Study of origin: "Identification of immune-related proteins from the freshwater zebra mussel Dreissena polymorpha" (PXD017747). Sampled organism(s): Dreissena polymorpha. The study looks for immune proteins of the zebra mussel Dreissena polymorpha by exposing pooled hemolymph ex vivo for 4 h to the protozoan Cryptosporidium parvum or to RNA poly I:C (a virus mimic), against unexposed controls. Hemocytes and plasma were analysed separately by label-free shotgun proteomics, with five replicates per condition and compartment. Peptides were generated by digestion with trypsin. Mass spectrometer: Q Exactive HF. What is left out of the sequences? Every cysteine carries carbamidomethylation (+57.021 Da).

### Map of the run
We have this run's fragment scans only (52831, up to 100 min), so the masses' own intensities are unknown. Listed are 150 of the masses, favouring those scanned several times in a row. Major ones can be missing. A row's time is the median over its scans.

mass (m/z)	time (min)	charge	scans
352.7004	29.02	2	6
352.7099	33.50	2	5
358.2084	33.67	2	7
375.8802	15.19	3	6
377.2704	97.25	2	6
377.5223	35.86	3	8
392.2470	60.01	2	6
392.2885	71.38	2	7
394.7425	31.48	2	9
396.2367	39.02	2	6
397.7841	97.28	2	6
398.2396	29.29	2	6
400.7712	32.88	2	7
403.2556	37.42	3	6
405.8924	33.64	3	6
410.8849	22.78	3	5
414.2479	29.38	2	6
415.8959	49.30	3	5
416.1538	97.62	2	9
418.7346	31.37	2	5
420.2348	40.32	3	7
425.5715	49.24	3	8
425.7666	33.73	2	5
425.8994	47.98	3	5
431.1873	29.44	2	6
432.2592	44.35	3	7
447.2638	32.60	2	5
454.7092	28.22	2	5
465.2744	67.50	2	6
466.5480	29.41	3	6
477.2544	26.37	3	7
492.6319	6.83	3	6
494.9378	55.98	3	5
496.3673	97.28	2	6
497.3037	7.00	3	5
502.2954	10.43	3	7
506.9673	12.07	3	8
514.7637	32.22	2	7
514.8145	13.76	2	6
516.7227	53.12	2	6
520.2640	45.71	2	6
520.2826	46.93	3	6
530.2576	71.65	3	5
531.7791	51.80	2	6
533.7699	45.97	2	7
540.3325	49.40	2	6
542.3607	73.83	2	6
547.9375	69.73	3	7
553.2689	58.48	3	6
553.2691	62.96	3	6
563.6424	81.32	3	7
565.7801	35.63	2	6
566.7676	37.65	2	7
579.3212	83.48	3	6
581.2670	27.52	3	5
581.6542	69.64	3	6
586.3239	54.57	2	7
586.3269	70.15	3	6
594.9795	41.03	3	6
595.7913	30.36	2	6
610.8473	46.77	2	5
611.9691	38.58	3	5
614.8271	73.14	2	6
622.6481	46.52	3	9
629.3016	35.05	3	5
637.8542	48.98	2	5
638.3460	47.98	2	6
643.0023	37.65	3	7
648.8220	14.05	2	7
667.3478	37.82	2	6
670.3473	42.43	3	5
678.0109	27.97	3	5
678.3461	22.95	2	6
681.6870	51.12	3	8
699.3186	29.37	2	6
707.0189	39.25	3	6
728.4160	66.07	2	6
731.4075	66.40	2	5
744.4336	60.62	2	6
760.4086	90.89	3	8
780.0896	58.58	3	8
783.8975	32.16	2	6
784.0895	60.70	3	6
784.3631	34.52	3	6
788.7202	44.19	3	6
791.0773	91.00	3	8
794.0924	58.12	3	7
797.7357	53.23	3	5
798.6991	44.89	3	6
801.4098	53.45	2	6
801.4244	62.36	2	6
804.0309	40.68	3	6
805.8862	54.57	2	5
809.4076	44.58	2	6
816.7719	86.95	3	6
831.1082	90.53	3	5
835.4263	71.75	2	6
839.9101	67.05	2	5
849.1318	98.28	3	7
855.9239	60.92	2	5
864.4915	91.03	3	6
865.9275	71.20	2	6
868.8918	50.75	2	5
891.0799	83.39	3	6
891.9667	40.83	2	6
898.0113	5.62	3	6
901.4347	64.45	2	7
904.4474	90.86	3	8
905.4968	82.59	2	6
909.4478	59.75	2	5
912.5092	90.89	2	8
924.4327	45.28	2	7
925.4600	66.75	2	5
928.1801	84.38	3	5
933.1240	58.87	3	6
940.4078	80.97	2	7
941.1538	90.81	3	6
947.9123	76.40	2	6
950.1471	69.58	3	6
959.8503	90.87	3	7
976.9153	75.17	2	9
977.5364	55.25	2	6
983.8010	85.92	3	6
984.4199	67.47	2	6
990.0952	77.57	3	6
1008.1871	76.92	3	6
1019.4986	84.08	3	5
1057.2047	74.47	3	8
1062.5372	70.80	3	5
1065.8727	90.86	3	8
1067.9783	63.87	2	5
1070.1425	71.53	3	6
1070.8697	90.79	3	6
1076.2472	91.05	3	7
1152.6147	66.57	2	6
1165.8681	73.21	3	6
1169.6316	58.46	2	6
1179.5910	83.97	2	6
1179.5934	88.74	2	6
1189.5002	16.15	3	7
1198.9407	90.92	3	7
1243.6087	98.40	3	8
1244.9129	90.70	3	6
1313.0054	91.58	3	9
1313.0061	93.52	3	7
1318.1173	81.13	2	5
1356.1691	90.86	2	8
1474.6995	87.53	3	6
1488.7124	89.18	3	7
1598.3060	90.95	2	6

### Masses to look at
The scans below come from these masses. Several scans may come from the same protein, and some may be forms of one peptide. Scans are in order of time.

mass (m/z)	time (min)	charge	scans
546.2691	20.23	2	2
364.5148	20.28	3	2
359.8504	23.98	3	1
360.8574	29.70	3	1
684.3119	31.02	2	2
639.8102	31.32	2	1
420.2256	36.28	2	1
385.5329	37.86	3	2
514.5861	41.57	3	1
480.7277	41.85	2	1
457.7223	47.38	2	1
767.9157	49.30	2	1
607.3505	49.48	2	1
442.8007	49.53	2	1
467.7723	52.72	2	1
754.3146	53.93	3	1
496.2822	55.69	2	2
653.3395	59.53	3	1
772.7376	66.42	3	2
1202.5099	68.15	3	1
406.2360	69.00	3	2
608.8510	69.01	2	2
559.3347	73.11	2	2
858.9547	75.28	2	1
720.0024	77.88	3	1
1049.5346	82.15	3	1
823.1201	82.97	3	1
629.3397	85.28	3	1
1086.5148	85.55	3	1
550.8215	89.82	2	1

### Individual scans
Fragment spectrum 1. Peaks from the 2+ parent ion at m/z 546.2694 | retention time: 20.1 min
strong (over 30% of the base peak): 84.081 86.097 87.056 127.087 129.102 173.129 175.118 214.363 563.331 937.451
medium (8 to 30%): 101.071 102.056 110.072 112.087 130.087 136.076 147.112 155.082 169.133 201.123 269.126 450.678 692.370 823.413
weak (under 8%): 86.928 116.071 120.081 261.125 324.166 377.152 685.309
Ion assignments: y1 +R = 175.118, y4 +PYK = 563.331, y5 +E = 692.370, y6 +M = 823.413, y7 +N = 937.451, b2 +GP = 155.082, b3 +N = 269.126, a2 = 127.087, int. PY = 261.125, Imm-K-17 = 84.081, Imm-N = 87.056, Imm-E = 102.056, Imm-R-17 = 112.087, Imm-Y = 136.076
What it could be: {"GPNMEPYKR": "99%"}

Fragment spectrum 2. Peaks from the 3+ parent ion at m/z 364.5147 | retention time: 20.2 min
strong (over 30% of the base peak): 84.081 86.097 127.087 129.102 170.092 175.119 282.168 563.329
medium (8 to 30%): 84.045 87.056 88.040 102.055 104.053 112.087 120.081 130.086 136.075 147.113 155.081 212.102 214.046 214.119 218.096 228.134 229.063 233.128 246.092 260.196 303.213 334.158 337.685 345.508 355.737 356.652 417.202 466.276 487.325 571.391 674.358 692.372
The same neutral mass as scan 1, in a different charge state and at about the same time. Shared peaks include that scan's b2, y1, y4 and y5.
Ion assignments: y1 +R = 175.119, y2 +K = 303.213, y3 +Y = 466.276, y4 +P = 563.329, y4^2+ = 282.168, y5 +E = 692.372, y8^3+ +PNM = 345.508, b2 +GP = 155.081, y5-18 = 674.358, y5-18^2+ = 337.685, a2 = 127.087, int. PN = 212.102, int. NM-28 = 218.096, int. NM = 246.092, Imm-E-18 = 84.045, Imm-K-17 = 84.081, Imm-N = 87.056, Imm-E = 102.055, Imm-M = 104.053, Imm-R-17 = 112.087, Imm-Y = 136.075
What it could be: {"GPNMEPYKR": "99%"}

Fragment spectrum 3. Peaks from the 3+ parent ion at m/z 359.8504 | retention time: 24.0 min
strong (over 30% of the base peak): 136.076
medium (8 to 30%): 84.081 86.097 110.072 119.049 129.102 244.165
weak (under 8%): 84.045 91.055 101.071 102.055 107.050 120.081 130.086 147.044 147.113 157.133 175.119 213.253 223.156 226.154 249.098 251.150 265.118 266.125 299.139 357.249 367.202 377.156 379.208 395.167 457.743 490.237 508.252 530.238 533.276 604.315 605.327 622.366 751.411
Ion assignments: y1 +K = 147.113, y2 +P = 244.165, y3 +L = 357.249, y5 +QH = 622.366, y6 +E = 751.411, y7^2+ +Y = 457.743, y1-18 = 129.102, y1-17 = 130.086, y2-18 = 226.154, y6-18^2+ = 367.202, a2 = 299.139, int. HL-28 = 223.156, int. HL = 251.150, int. QH = 266.125, int. EQH-18 = 377.156, int. QHL = 379.208, int. EQH = 395.167, int. EQHL = 508.252, Imm-E-18 = 84.045, Imm-K-17 = 84.081, Imm-L/I = 86.097, Imm-Q = 101.071, Imm-E = 102.055, Imm-H = 110.072, Imm-Y = 136.076
What it could be: {"YYEQHLPK": "99%"}

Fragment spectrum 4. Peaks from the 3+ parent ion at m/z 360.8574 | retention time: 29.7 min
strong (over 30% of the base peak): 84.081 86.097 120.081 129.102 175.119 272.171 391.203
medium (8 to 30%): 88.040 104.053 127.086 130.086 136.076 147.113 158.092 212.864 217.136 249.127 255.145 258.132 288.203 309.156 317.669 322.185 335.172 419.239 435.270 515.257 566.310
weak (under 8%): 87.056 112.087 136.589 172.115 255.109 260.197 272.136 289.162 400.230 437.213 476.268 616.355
Ion assignments: y1 +R = 175.119, y2 +P = 272.171, y2^2+ = 136.589, y3 +F = 419.239, y4 +F = 566.310, b2 +DR = 272.136, b3 +K = 400.230, b4 +D = 515.257, b4^2+ = 258.132, y1-17 = 158.092, y2-17 = 255.145, b2-17 = 255.109, b4-18^2+ = 249.127, a1 = 88.040, Imm-K-17 = 84.081, Imm-R-17 = 112.087, Imm-F = 120.081
What it could be: {"DRKDFFPR": "99%"}

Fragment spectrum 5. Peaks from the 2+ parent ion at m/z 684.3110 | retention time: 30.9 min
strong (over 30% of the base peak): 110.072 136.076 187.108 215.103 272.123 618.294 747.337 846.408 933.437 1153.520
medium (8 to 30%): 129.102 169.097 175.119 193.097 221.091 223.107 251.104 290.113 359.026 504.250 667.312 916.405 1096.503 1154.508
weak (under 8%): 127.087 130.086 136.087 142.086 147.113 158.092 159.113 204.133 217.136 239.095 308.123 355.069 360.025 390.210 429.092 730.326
Ion assignments: y1 +R = 175.119, y3 +NT = 390.210, y4 +N = 504.250, y5 +N = 618.294, y6 +E = 747.337, y7 +V = 846.408, y8 +S = 933.437, y9 +Y = 1096.503, y10 +G = 1153.520, b2 +DV = 215.103, b3 +G = 272.123, y1-17 = 158.092, y8-17 = 916.405, a2 = 187.108, int. GY-28 = 193.097, int. GY = 221.091, int. YS-28 = 223.107, int. YS = 251.104, int. GYS-18 = 290.113, int. GYS = 308.123, Imm-Y = 136.076
What it could be: {"DVGYSVENNNTR": "99%"}

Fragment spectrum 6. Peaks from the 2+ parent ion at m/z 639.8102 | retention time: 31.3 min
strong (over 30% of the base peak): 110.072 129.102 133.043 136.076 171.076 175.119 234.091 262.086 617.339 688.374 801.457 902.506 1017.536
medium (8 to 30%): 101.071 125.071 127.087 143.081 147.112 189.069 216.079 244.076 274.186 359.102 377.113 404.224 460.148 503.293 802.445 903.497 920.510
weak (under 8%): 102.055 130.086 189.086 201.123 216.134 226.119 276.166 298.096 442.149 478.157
Ion assignments: y1 +R = 175.119, y2 +T = 276.166, y3 +Q = 404.224, y4 +V = 503.293, y5 +N = 617.339, y6 +A = 688.374, y7 +L = 801.457, y8 +T = 902.506, y9 +D = 1017.536, b2 +CT = 262.086, b3 +D = 377.113, b4 +T = 478.157, b2-18 = 244.076, b3-18 = 359.102, b4-18 = 460.148, a1 = 133.043, a2 = 234.091, Imm-Q = 101.071
What it could be: {"CTDTLANVQTR": "99%"}

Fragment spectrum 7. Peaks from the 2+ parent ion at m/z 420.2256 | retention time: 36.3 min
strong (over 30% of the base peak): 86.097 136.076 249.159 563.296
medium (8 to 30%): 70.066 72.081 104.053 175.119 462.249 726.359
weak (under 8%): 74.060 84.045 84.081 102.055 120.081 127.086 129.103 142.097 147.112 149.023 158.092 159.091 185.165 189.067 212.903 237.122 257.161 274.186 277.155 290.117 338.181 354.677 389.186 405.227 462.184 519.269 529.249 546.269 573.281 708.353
Ion assignments: y1 +R = 175.119, y2 +V = 274.186, y3 +M = 405.227, y4 +G = 462.249, y5 +T = 563.296, y6 +Y = 726.359, b2 +LY = 277.155, y1-17 = 158.092, y2-17 = 257.161, y5-17 = 546.269, y6-18 = 708.353, y6-18^2+ = 354.677, a2 = 249.159, int. GM = 189.067, int. TGM = 290.117, int. TGMV = 389.186, Imm-V = 72.081, Imm-T = 74.060, Imm-L/I = 86.097, Imm-M = 104.053, Imm-Y = 136.076
What it could be: {"LYTGMVR": "99%"}

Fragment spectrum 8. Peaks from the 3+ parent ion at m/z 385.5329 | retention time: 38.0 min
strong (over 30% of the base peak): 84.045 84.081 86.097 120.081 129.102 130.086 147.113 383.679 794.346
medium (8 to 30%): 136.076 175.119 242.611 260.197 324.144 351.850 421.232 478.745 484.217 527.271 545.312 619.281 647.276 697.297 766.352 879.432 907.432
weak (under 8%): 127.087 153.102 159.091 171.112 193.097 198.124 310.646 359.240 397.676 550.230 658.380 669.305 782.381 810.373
Ion assignments: y1 +K = 147.113, y2 +L = 260.197, y6^2+ = 421.232, y7^2+ +D = 478.745, y8^2+ +P = 527.271, y8^3+ = 351.850, y1-18 = 129.102, y1-17 = 130.086, a2 = 171.112, int. PDRD = 484.217, int. PDRDY = 647.276, int. PDRDYF = 794.346, Imm-K-17 = 84.081, Imm-L/I = 86.097, Imm-F = 120.081, Imm-Y = 136.076
What it could be: {"TPDRDYFLK": "99%"}

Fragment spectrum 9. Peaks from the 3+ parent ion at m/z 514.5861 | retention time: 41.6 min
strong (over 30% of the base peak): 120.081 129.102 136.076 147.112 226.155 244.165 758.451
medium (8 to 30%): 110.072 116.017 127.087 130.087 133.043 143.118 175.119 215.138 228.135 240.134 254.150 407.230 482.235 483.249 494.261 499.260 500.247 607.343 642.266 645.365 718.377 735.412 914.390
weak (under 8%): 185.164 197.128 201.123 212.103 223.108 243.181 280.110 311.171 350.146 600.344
Ion assignments: y1 +K = 147.112, y2 +P = 244.165, y3 +Y = 407.230, y4 +S = 494.261, y5 +I = 607.343, y6 +Q = 735.412, b4 = 500.247, y1-18 = 129.102, y1-17 = 130.087, y2-18 = 226.155, y6-17 = 718.377, b2-18 = 240.134, b4-18 = 482.235, b5-18 = 642.266, int. IS = 201.123, Imm-F = 120.081, Imm-C(cam) = 133.043, Imm-Y = 136.076
What it could be: {"EKQNCFQISYPK": "99%"}

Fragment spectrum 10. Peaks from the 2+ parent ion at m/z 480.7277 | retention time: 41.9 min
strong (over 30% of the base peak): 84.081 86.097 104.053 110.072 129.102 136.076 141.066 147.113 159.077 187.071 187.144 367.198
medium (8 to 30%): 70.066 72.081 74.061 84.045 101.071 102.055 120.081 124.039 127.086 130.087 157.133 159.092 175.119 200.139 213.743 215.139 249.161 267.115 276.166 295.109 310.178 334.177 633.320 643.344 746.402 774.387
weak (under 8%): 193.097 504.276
Ion assignments: y1 +K = 147.113, y2 +Y = 310.178, y3 +G = 367.198, y5 +YI = 643.344, y6 +M = 774.387, b2 +GE = 187.071, y1-18 = 129.102, y1-17 = 130.087, a2 = 159.077, int. MY-28 = 267.115, int. MY = 295.109, int. YIG = 334.177, Imm-E-18 = 84.045, Imm-K-17 = 84.081, Imm-L/I = 86.097, Imm-E = 102.055, Imm-M = 104.053, Imm-Y = 136.076
What it could be: {"GEMYIGYK": "99%"}

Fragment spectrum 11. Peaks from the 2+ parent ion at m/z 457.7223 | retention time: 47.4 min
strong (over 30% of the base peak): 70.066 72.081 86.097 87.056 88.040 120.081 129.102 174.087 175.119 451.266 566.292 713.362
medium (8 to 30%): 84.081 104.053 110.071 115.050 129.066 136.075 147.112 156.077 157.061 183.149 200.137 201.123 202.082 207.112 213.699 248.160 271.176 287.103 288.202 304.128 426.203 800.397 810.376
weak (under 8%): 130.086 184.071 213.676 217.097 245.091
Ion assignments: y1 +R = 175.119, y2 +L = 288.202, y3 +Y = 451.266, y4 +D = 566.292, y5 +F = 713.362, y6 +S = 800.397, b2 +NS = 202.082, y2-17 = 271.176, b2-18 = 184.071, a1 = 87.056, a2 = 174.087, Imm-L/I = 86.097, Imm-D = 88.040, Imm-F = 120.081, Imm-Y = 136.075
What it could be: {"NSFDYLR": "99%"}

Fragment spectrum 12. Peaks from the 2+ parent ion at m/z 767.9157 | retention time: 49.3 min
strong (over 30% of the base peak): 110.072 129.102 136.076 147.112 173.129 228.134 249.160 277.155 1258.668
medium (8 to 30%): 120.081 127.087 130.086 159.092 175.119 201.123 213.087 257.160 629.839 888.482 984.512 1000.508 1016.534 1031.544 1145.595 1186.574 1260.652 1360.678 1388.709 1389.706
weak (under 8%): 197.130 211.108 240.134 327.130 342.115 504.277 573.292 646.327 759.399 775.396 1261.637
Ion assignments: y1 +K = 147.112, y5 = 504.277, y7 +RD = 775.396, y8 +I = 888.482, y9 +Q = 1016.534, y10 +E = 1145.595, y10^2+ = 573.292, y11 +L = 1258.668, y11^2+ = 629.839, b2 +YL = 277.155, b8 = 1031.544, b11 +TAG = 1260.652, b12 +Q = 1388.709, y1-18 = 129.102, y1-17 = 130.086, y2-18 = 257.160, a2 = 249.160, p-17^2+ = 759.399, Imm-Y = 136.076, b12 isotope = 1389.706
What it could be: {"YLLEQIRDTAGQK": "99%"}

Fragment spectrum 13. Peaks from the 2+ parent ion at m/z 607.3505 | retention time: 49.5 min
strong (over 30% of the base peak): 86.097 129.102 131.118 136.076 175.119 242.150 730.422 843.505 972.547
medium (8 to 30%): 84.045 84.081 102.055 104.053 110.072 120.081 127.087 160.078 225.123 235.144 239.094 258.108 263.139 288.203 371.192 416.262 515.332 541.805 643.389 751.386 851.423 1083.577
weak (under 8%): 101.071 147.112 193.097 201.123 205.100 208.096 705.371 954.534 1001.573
Ion assignments: y1 +R = 175.119, y2 +L = 288.203, y3 +Q = 416.262, y4 +V = 515.332, y5 +Q = 643.389, y6 +S = 730.422, y7 +L = 843.505, y8 +E = 972.547, b2 +LQ = 242.150, b3 +E = 371.192, y8-18 = 954.534, y9-17 = 1083.577, y9-18^2+ = 541.805, b2-17 = 225.123, int. LS = 201.123, int. QE = 258.108, Imm-E-18 = 84.045, Imm-L/I = 86.097, Imm-Q = 101.071, Imm-E = 102.055
What it could be: {"LQELSQVQLR": "99%"}

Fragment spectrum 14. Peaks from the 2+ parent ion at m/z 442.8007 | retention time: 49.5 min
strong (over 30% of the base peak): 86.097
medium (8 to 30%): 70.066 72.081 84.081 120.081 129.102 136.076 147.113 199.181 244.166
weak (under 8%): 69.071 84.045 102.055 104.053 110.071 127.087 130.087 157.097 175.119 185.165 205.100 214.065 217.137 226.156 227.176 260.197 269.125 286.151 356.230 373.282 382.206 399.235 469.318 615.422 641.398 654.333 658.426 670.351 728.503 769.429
Ion assignments: y1 +K = 147.113, y2 +L = 260.197, y3 +I = 373.282, b2 +RE = 286.151, b3 +L = 399.235, y1-18 = 129.102, y1-17 = 130.087, b2-17 = 269.125, b3-17 = 382.206, int. LL-28 = 199.181, int. LL = 227.176, Imm-E-18 = 84.045, Imm-K-17 = 84.081, Imm-L/I = 86.097, Imm-E = 102.055
What it could be: {"RELLILK": "85%", "something unlisted": "15%"}

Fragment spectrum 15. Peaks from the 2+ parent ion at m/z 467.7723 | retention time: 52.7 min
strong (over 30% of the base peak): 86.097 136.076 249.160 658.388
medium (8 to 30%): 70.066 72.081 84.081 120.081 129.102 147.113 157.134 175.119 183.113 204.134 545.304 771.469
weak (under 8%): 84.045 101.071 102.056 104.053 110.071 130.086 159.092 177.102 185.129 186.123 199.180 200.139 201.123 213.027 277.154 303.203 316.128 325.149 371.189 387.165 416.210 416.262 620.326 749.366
Relative to scan 12, this peptide measures about 600.29 Da lighter. The peaks in common include that scan's b2. Shifted by that mass: that scan's y10 to 545.304 (y4 here), y11 to 658.388 (y5 here).
Ion assignments: y1 +R = 175.119, y3 +QI = 416.262, y4 +E = 545.304, y5 +L = 658.388, y6 +L = 771.469, b2 +YL = 277.154, a2 = 249.160, Imm-E-18 = 84.045, Imm-L/I = 86.097, Imm-Q = 101.071, Imm-E = 102.056, Imm-Y = 136.076
What it could be: {"YLLEQIR": "98%"}

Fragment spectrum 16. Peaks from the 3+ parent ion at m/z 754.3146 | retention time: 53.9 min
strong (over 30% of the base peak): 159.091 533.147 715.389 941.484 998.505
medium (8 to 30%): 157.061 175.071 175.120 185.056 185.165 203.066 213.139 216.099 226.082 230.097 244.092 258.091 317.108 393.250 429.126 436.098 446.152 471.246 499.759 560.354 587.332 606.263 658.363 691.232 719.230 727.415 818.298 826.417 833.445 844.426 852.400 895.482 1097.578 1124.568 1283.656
Ion assignments: y3 +FVK = 393.250, y5 +GH = 587.332, y6 +A = 658.363, y7 +G = 715.389, y8 +E = 844.426, y9 +P = 941.484, y9^2+ = 471.246, y10 +G = 998.505, y10^2+ = 499.759, y11 +V = 1097.578, y12 +W = 1283.656, b2 +SD = 203.066, b3 +N = 317.108, b4 +E = 446.152, y8-18 = 826.417, b2-18 = 185.056, b4-17 = 429.126, a2 = 175.071, int. NE-28 = 216.099, int. NE-18 = 226.082, int. PC-28 = 230.097, int. NE = 244.092, int. PC = 258.091, int. CCD = 436.098, int. PCCD = 533.147, int. PCCDW = 719.230, int. PCCDWV = 818.298, Imm-W = 159.091
What it could be: {"SDNEPCCDWVGPEGAGHFVK": "99%"}

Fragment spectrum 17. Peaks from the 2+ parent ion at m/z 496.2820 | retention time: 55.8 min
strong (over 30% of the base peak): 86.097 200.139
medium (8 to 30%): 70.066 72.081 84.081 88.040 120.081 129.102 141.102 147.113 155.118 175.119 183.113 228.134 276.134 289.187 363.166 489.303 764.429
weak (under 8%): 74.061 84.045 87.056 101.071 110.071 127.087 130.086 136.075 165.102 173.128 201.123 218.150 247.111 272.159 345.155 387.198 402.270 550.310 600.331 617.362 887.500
Ion assignments: y1 +K = 147.113, y2 +A = 218.150, y3 +A = 289.187, y4 +I = 402.270, y5 +S = 489.303, y6 +Q = 617.362, y7 +F = 764.429, b2 +NI = 228.134, y1-18 = 129.102, y1-17 = 130.086, y2-17 = 201.123, y3-17 = 272.159, y6-17 = 600.331, a1 = 87.056, a2 = 200.139, int. FQ = 276.134, int. FQS-18 = 345.155, int. FQS = 363.166, Imm-Q-17 = 84.045, Imm-K-17 = 84.081, Imm-L/I = 86.097, Imm-Q = 101.071, Imm-F = 120.081
What it could be: {"NIFQSIAAK": "99%"}

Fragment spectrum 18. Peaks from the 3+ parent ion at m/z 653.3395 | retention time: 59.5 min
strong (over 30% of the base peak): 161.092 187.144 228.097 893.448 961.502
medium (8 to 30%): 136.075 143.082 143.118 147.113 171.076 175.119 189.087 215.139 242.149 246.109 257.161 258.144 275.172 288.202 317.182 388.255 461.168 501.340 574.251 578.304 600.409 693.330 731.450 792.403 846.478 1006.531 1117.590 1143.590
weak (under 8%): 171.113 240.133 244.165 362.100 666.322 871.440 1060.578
Ion assignments: y1 +R = 175.119, y4 +FQQ = 578.304, y5 +D = 693.330, y6 +V = 792.403, y7 +T = 893.448, y8 +I = 1006.531, y9 +H = 1143.590, y15^2+ = 871.440, b2 +TL = 215.139, a2 = 187.144
What it could be: {"TLNGLENAHITVDFQQR via the M+2 peak": "99%"}

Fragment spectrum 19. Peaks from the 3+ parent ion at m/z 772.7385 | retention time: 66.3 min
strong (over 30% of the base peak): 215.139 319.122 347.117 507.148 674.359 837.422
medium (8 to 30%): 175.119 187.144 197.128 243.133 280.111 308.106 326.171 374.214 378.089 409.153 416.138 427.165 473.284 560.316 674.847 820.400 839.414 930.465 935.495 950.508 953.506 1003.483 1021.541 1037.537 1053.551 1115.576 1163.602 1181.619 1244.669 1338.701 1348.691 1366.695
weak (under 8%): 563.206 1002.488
Ion assignments: y1 +R = 175.119, y3 +AQ = 374.214, y4 +V = 473.284, y5 +S = 560.316, y6 +N = 674.359, y7 +Y = 837.422, y8 +I = 950.508, y9 +A = 1021.541, y16^2+ = 930.465, y18^2+ +TL = 1037.537, b2 +EL = 243.133, b8 = 953.506, b10 +VE = 1181.619, b12 +NA = 1366.695, y7-17 = 820.400, b3-18 = 326.171, b8-18 = 935.495, b10-18 = 1163.602, b12-18 = 1348.691, b12-18^2+ = 674.847, a2 = 215.139, a12 = 1338.701
What it could be: {"ELTLNRPEVENAIYNSVAQR": "99%"}

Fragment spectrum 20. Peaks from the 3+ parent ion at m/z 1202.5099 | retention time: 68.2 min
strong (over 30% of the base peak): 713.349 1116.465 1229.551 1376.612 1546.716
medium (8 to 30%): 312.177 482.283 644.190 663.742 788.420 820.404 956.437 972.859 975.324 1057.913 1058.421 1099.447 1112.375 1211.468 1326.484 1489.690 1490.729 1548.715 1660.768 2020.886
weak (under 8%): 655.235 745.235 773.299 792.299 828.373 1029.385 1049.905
Ion assignments: y2 +HR = 312.177, y4 +GI = 482.283, y6 +CA = 713.349, y7 +D = 828.373, y8 +Q = 956.437, y9 +C = 1116.465, y10 +L = 1229.551, y11 +F = 1376.612, y12 +I = 1489.690, y13 +G = 1546.716, y17 = 2020.886, b5 = 644.190, b6 +T = 745.235, b8 +TE = 975.324, b9 +H = 1112.375, b10 +V = 1211.468, b11 +D = 1326.484, b11^2+ = 663.742, b13^2+ +WA = 792.299, b16^2+ +SCN = 972.859, b17^2+ +L = 1029.385, b18^2+ +G = 1057.913, y9-17 = 1099.447, b18^2+ isotope = 1058.421
What it could be: {"CADCHTTEHVDWASCNLGIFLCQDCAGIHR via the M+2 peak": "99%"}

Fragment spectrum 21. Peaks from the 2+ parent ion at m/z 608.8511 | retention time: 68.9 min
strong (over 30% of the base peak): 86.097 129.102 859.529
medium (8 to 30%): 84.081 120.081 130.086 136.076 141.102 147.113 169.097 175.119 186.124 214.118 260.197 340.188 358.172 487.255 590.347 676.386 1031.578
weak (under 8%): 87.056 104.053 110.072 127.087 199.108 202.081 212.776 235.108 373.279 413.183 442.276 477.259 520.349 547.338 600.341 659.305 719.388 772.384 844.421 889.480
Ion assignments: y1 +K = 147.113, y2 +L = 260.197, y3 +L = 373.279, y4 +F = 520.349, y7 +PLE = 859.529, y9 +GD = 1031.578, b2 +GK = 186.124, b4 +GD = 358.172, b8 = 844.421, y1-18 = 129.102, y1-17 = 130.086, b2-17 = 169.097, p-17^2+ = 600.341, int. PLE = 340.188, int. PLEF = 487.255, Imm-K-17 = 84.081, Imm-L/I = 86.097, Imm-F = 120.081
What it could be: {"GKGDPLEFLLK": "99%"}

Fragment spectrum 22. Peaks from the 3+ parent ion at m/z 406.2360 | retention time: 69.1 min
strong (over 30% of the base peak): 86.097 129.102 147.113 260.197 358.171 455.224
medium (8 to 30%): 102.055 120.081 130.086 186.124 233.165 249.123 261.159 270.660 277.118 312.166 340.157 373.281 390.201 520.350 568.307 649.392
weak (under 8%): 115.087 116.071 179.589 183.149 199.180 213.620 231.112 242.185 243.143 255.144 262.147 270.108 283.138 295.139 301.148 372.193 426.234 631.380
Same neutral mass as scan 21, at another charge and at about the same time. Shared peaks include that scan's b2, b4, y1, y2, y3 and y4.
Ion assignments: y1 +K = 147.113, y2 +L = 260.197, y3 +L = 373.281, y4 +F = 520.350, y5 +E = 649.392, b2 +GK = 186.124, b3 +G = 243.143, b4 +D = 358.171, b4^2+ = 179.589, b5 +P = 455.224, b6 +L = 568.307, y1-18 = 129.102, y1-17 = 130.086, y2-18 = 242.185, y5-18 = 631.380, b4-18 = 340.157, int. FL-28 = 233.165, int. EF-28 = 249.123, int. FL = 261.159, int. GDP = 270.108, int. EF = 277.118, int. KGD = 301.148, int. LEF-18 = 372.193, int. LEF = 390.201, Imm-L/I = 86.097, Imm-E = 102.055, Imm-F = 120.081
What it could be: {"GKGDPLEFLLK": "99%"}

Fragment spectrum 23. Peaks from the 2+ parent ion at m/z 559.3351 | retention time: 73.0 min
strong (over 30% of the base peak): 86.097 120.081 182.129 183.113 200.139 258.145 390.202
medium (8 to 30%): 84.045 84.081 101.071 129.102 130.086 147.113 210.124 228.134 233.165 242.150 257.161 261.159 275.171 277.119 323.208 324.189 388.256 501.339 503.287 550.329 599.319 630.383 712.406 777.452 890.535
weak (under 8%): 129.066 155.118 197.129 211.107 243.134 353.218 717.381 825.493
Ion assignments: y1 +K = 147.113, y2 +Q = 275.171, y3 +L = 388.256, y4 +I = 501.339, y5 +E = 630.383, y6 +F = 777.452, y7 +L = 890.535, b2 +QV = 228.134, y1-18 = 129.102, y1-17 = 130.086, y2-18 = 257.161, y2-17 = 258.145, b2-18 = 210.124, b2-17 = 211.107, b3-18 = 323.208, b3-17 = 324.189, b5-18 = 599.319, b6-18 = 712.406, b7-18 = 825.493, a1 = 101.071, a2 = 200.139, p-18^2+ = 550.329, int. LF-28 = 233.165, int. LQ = 242.150, int. EI = 243.134, int. LF = 261.159, int. FE = 277.119, int. LFE = 390.202, int. LFEI = 503.287, Imm-E-18 = 84.045, Imm-K-17 = 84.081, Imm-L/I = 86.097, Imm-F = 120.081
What it could be: {"QVLFEILQK": "99%"}

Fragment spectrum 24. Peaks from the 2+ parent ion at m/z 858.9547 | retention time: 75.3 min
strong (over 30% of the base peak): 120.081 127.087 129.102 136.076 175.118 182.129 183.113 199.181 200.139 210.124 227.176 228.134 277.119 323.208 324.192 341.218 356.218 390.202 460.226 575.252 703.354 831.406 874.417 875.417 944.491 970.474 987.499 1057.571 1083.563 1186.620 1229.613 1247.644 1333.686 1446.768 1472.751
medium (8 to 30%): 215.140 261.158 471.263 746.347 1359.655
Ion assignments: y1 +R = 175.118, y4 +GNN = 460.226, y5 +D = 575.252, y6 +K(carb) = 746.347, y7 +Q = 874.417, y8 +L = 987.499, y10 +EI = 1229.613, b2 +QV = 228.134, b3 +L = 341.218, y8-17 = 970.474, y11-17 = 1359.655, y12-17 = 1472.751, b2-18 = 210.124, b3-18 = 323.208, b3-17 = 324.192, b4-17 = 471.263, a2 = 200.139, int. IL-28 = 199.181, int. IL = 227.176, int. LF = 261.158, int. FE = 277.119, int. EIL = 356.218, int. LFE = 390.202, Imm-F = 120.081, y7 isotope = 875.417
What it could be: {"QVLFEILQK(carb)DGNNR": "30%", "something unlisted": "70%"}

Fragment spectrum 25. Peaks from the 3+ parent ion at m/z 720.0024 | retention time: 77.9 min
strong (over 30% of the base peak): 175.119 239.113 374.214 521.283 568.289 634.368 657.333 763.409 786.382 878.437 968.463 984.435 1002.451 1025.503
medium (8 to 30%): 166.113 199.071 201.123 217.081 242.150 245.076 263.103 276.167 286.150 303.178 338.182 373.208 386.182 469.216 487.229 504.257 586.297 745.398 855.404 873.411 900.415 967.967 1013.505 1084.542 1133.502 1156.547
Ion assignments: y1 +R = 175.119, y2 +Q = 303.178, y3 +A = 374.214, y4 +F = 521.283, y5 +I = 634.368, y6 +E = 763.409, y7 +D = 878.437, y8 +F = 1025.503, y9 +M = 1156.547, b2 +TH = 239.113, b3 +F = 386.182, b4 +T = 487.229, b5 +V = 586.297, b6 +A = 657.333, b7 +E = 786.382, b8 +S = 873.411, b9 +E = 1002.451, b10 +M = 1133.502, y2-17 = 286.150, y4-17 = 504.257, y6-18 = 745.398, y6-18^2+ = 373.208, b4-18 = 469.216, b5-18 = 568.289, b8-18 = 855.404, b9-18 = 984.435, int. ES-18 = 199.071, int. TV = 201.123, int. ES = 217.081, int. DE = 245.076, int. FD = 263.103
What it could be: {"THFTVAESEMFDEIFAQR": "99%"}

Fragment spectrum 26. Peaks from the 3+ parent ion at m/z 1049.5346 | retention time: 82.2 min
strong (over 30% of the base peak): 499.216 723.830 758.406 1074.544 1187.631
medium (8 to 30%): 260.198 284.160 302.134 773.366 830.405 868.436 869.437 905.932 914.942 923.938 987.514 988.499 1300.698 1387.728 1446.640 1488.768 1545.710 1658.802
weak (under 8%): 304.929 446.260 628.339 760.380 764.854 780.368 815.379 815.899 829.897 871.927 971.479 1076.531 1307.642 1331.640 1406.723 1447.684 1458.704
Ion assignments: y2 +IK = 260.198, y4 +AD = 446.260, y7 +PSQ = 758.406, y9 +TQ = 987.514, y10 +S = 1074.544, y11 +I = 1187.631, y12 +I = 1300.698, y13 +S = 1387.728, y14 +T = 1488.768, b3 +AET = 302.134, b11 = 1331.640, b12 +D = 1446.640, b12^2+ = 723.830, b13 +V = 1545.710, b13^2+ = 773.366, b14 +L = 1658.802, b14^2+ = 829.897, b16^2+ +TS = 923.938, y8-18 = 868.436, y8-17 = 869.437, b13-17^2+ = 764.854, b15-17^2+ = 871.927, b16-18^2+ = 914.942, b17-18^2+ = 971.479, int. PSQAD = 499.216
What it could be: {"AETSEDKDRWIDVLTSIISTQPSQADIK": "90%"}

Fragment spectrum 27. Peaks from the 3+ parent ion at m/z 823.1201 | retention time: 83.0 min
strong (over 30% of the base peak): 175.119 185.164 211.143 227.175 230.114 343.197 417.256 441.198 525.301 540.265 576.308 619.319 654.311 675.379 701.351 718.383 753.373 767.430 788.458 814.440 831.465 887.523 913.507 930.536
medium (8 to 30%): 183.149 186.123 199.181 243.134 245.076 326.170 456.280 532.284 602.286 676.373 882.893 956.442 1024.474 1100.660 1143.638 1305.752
Ion assignments: y1 +R = 175.119, y3 +K(carb)A = 417.256, y4 +D = 532.284, y5 +S = 619.319, y6 +V = 718.383, y7 +L = 831.465, y8 +V = 930.536, y10 +NV = 1143.638, b2 +TQ = 230.114, b3 +L = 343.197, b4 +I = 456.280, y5-17 = 602.286, y6-17 = 701.351, y7-17 = 814.440, y8-17 = 913.507, b3-17 = 326.170, b7-18 = 767.430, int. IP-28 = 183.149, int. LI-28 = 199.181, int. IP = 211.143, int. LI = 227.175, int. IE = 243.134, int. PLDD = 441.198, int. PLDDV = 540.265, int. PLDDVN = 654.311
What it could be: {"TQLIESIPLDDVNVVLVSDK(carb)AR": "90%"}

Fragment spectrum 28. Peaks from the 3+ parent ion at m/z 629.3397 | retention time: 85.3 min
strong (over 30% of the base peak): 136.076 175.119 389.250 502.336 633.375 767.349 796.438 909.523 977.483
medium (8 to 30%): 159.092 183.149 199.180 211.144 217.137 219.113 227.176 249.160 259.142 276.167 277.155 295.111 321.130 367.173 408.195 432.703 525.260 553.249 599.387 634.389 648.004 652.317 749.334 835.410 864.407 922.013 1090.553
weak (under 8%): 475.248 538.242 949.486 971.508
Ion assignments: y1 +R = 175.119, y2 +T = 276.167, y3 +L = 389.250, y4 +L = 502.336, y5 +M = 633.375, y6 +Y = 796.438, y7 +L = 909.523, b4 = 367.173, b5 +W = 553.249, b6 +V = 652.317, b7 +D = 767.349, b8 +P = 864.407, b8^2+ = 432.703, b9 +I = 977.483, y2-17 = 259.142, b7-18 = 749.334, a5 = 525.260, a9 = 949.486, int. PI-28 = 183.149, int. IL-28 = 199.180, int. PI = 211.144, int. IL = 227.176, int. LY-28 = 249.160, int. LY = 277.155, int. YM = 295.111, int. LYM = 408.195, int. HWVD = 538.242, Imm-Y = 136.076, Imm-W = 159.092
What it could be: {"AGTHWVDPILYMLLTR": "99%"}

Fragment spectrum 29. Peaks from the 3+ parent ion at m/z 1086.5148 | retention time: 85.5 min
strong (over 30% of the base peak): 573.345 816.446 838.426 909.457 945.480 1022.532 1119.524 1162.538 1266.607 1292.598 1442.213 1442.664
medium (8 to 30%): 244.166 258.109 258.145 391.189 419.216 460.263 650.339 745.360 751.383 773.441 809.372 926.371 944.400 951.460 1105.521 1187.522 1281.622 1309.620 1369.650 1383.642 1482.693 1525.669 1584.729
Ion assignments: y3 +NK(carb)R = 460.263, y4 +L = 573.345, y6 +GW = 816.446, y7 +E = 945.480, y8 +C = 1105.521, y9 +G = 1162.538, y10 +F = 1309.620, y12 +TD = 1525.669, y10-17 = 1292.598, b9-18 = 944.400
What it could be: {"LAFPAMSEDELAKDLTTDFGCEGWLNK(carb)R": "40%", "something unlisted": "60%"}

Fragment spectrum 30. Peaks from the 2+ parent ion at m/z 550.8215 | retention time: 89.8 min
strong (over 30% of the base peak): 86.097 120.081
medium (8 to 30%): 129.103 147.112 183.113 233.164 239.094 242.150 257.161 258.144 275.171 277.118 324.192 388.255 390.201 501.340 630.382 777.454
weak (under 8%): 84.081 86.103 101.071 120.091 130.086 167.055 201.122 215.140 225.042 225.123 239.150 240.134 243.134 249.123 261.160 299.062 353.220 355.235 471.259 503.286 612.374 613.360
Relative to scan 23, the neutral mass is about 17.03 Da lighter. The peaks in common include scan 23's y1, y2, y3, y4, y5 and y6.
Ion assignments: y1 +K = 147.112, y2 +Q = 275.171, y3 +L = 388.255, y4 +I = 501.340, y5 +E = 630.382, y6 +F = 777.454, b3 +(pyro)-QVL = 324.192, b4 +F = 471.259, y1-18 = 129.103, y1-17 = 130.086, y2-18 = 257.161, y2-17 = 258.144, y5-18 = 612.374, y5-17 = 613.360, a2 = 183.113, int. EI-28 = 215.140, int. EI-18 = 225.123, int. LF-28 = 233.164, int. LQ = 242.150, int. EI = 243.134, int. FE-28 = 249.123, int. LF = 261.160, int. FE = 277.118, int. ILQ = 355.235, int. LFE = 390.201, int. LFEI = 503.286, Imm-K-17 = 84.081, Imm-L/I = 86.097, Imm-Q = 101.071, Imm-F = 120.081
What it could be: {"(pyro)-QVLFEILQK": "99%"}

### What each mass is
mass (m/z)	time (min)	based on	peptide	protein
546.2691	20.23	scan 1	GPNMEPYKR	Uncharacterized protein (A0A9D4LRI0)
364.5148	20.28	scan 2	GPNMEPYKR	Uncharacterized protein (A0A9D4LRI0)
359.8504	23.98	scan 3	YYEQHLPK	Uncharacterized protein (A0A9D4LRI0)
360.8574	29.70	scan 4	DRKDFFPR	Uncharacterized protein (A0A9D4LRI0)
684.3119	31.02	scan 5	DVGYSVENNNTR	Uncharacterized protein (A0A9D4LRI0)
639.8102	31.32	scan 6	CTDTLANVQTR	Dynactin subunit 3 (A0A9D4K304)
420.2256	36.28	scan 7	LYTGMVR	Uncharacterized protein (A0A9D4LRI0)
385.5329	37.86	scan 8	TPDRDYFLK	Uncharacterized protein (A0A9D4LRI0)
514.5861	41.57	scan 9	EKQNCFQISYPK	Uncharacterized protein (A0A9D4LRI0)
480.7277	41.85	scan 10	GEMYIGYK	Uncharacterized protein (A0A9D4LRI0)
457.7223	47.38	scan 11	NSFDYLR	Band 7 domain-containing protein (A0A9D4CBW5)
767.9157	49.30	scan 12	YLLEQIRDTAGQK	6-phosphogluconate dehydrogenase, decarboxylating (A0A9D4GMA0)
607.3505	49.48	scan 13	LQELSQVQLR	Dynactin subunit 3 (A0A9D4K304)
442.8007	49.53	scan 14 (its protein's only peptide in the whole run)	RELLILK	Uncharacterized protein (A0A9D4GM56) (rests on one peptide)
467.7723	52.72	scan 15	YLLEQIR	6-phosphogluconate dehydrogenase, decarboxylating (A0A9D4GMA0)
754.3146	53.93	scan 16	SDNEPCCDWVGPEGAGHFVK	6-phosphogluconate dehydrogenase, decarboxylating (A0A9D4GMA0)
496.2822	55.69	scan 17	NIFQSIAAK	6-phosphogluconate dehydrogenase, decarboxylating (A0A9D4GMA0)
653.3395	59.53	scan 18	TLNGLENAHITVDFQQR via the M+2 peak	Band 7 domain-containing protein (A0A9D4CBW5)
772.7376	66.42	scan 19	ELTLNRPEVENAIYNSVAQR	Band 7 domain-containing protein (A0A9D4CBW5)
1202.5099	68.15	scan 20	CADCHTTEHVDWASCNLGIFLCQDCAGIHR via the M+2 peak	Uncharacterized protein (A0A9D4LRI0)
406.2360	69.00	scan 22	GKGDPLEFLLK	Uncharacterized protein (A0A9D4LRI0)
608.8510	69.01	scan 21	GKGDPLEFLLK	Uncharacterized protein (A0A9D4LRI0)
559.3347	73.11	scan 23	QVLFEILQK	Uncharacterized protein (A0A9D4LRI0)
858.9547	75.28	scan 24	QVLFEILQK(carb)DGNNR (only a guess)	Uncharacterized protein (A0A9D4LRI0), if the peptide is right
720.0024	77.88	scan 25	THFTVAESEMFDEIFAQR	Sulfotransferase domain-containing protein (A0A9D4I0C9)
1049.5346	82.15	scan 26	AETSEDKDRWIDVLTSIISTQPSQADIK	Uncharacterized protein (A0A9D4LRI0)
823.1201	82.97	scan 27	TQLIESIPLDDVNVVLVSDK(carb)AR	Uncharacterized protein (A0A9D4LRI0)
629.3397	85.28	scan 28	AGTHWVDPILYMLLTR	Sulfotransferase domain-containing protein (A0A9D4I0C9)
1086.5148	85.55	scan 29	LAFPAMSEDELAKDLTTDFGCEGWLNK(carb)R (only a guess)	Uncharacterized protein (A0A9D4LRI0), if the peptide is right
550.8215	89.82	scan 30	(pyro)-QVLFEILQK	Uncharacterized protein (A0A9D4LRI0)

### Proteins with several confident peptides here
- Scans 1, 2, 3, 4, 5, 7, 8, 9, 10, 20, 21, 22, 23, 26, 27 and 30: 13 peptides of Uncharacterized protein (DPMN_026635, A0A9D4LRI0). These scans cover residues 7-15, 21-50, 86-93, 144-151, 168-201, 263-271 and 294-368 of its 371 residues. Scans 24 and 29 may belong here too.
- Scans 6 and 13: 2 peptides of Dynactin subunit 3 (DPMN_104385, A0A9D4K304). These scans cover residues 38-48 and 131-140 of its 191 residues.
- Scans 11, 18 and 19: 3 peptides of Band 7 domain-containing protein (DPMN_063722, A0A9D4CBW5). These scans cover residues 146-165 and 308-331 of its 336 residues.
- Scans 12, 15, 16 and 17: 4 peptides of 6-phosphogluconate dehydrogenase, decarboxylating (DPMN_119591, A0A9D4GMA0). These scans cover residues 157-185 and 250-262 of its 484 residues.
- Scans 25 and 28: 2 peptides of Sulfotransferase domain-containing protein (DPMN_045902, A0A9D4I0C9). These scans cover residues 62-77 and 267-284 of its 298 residues.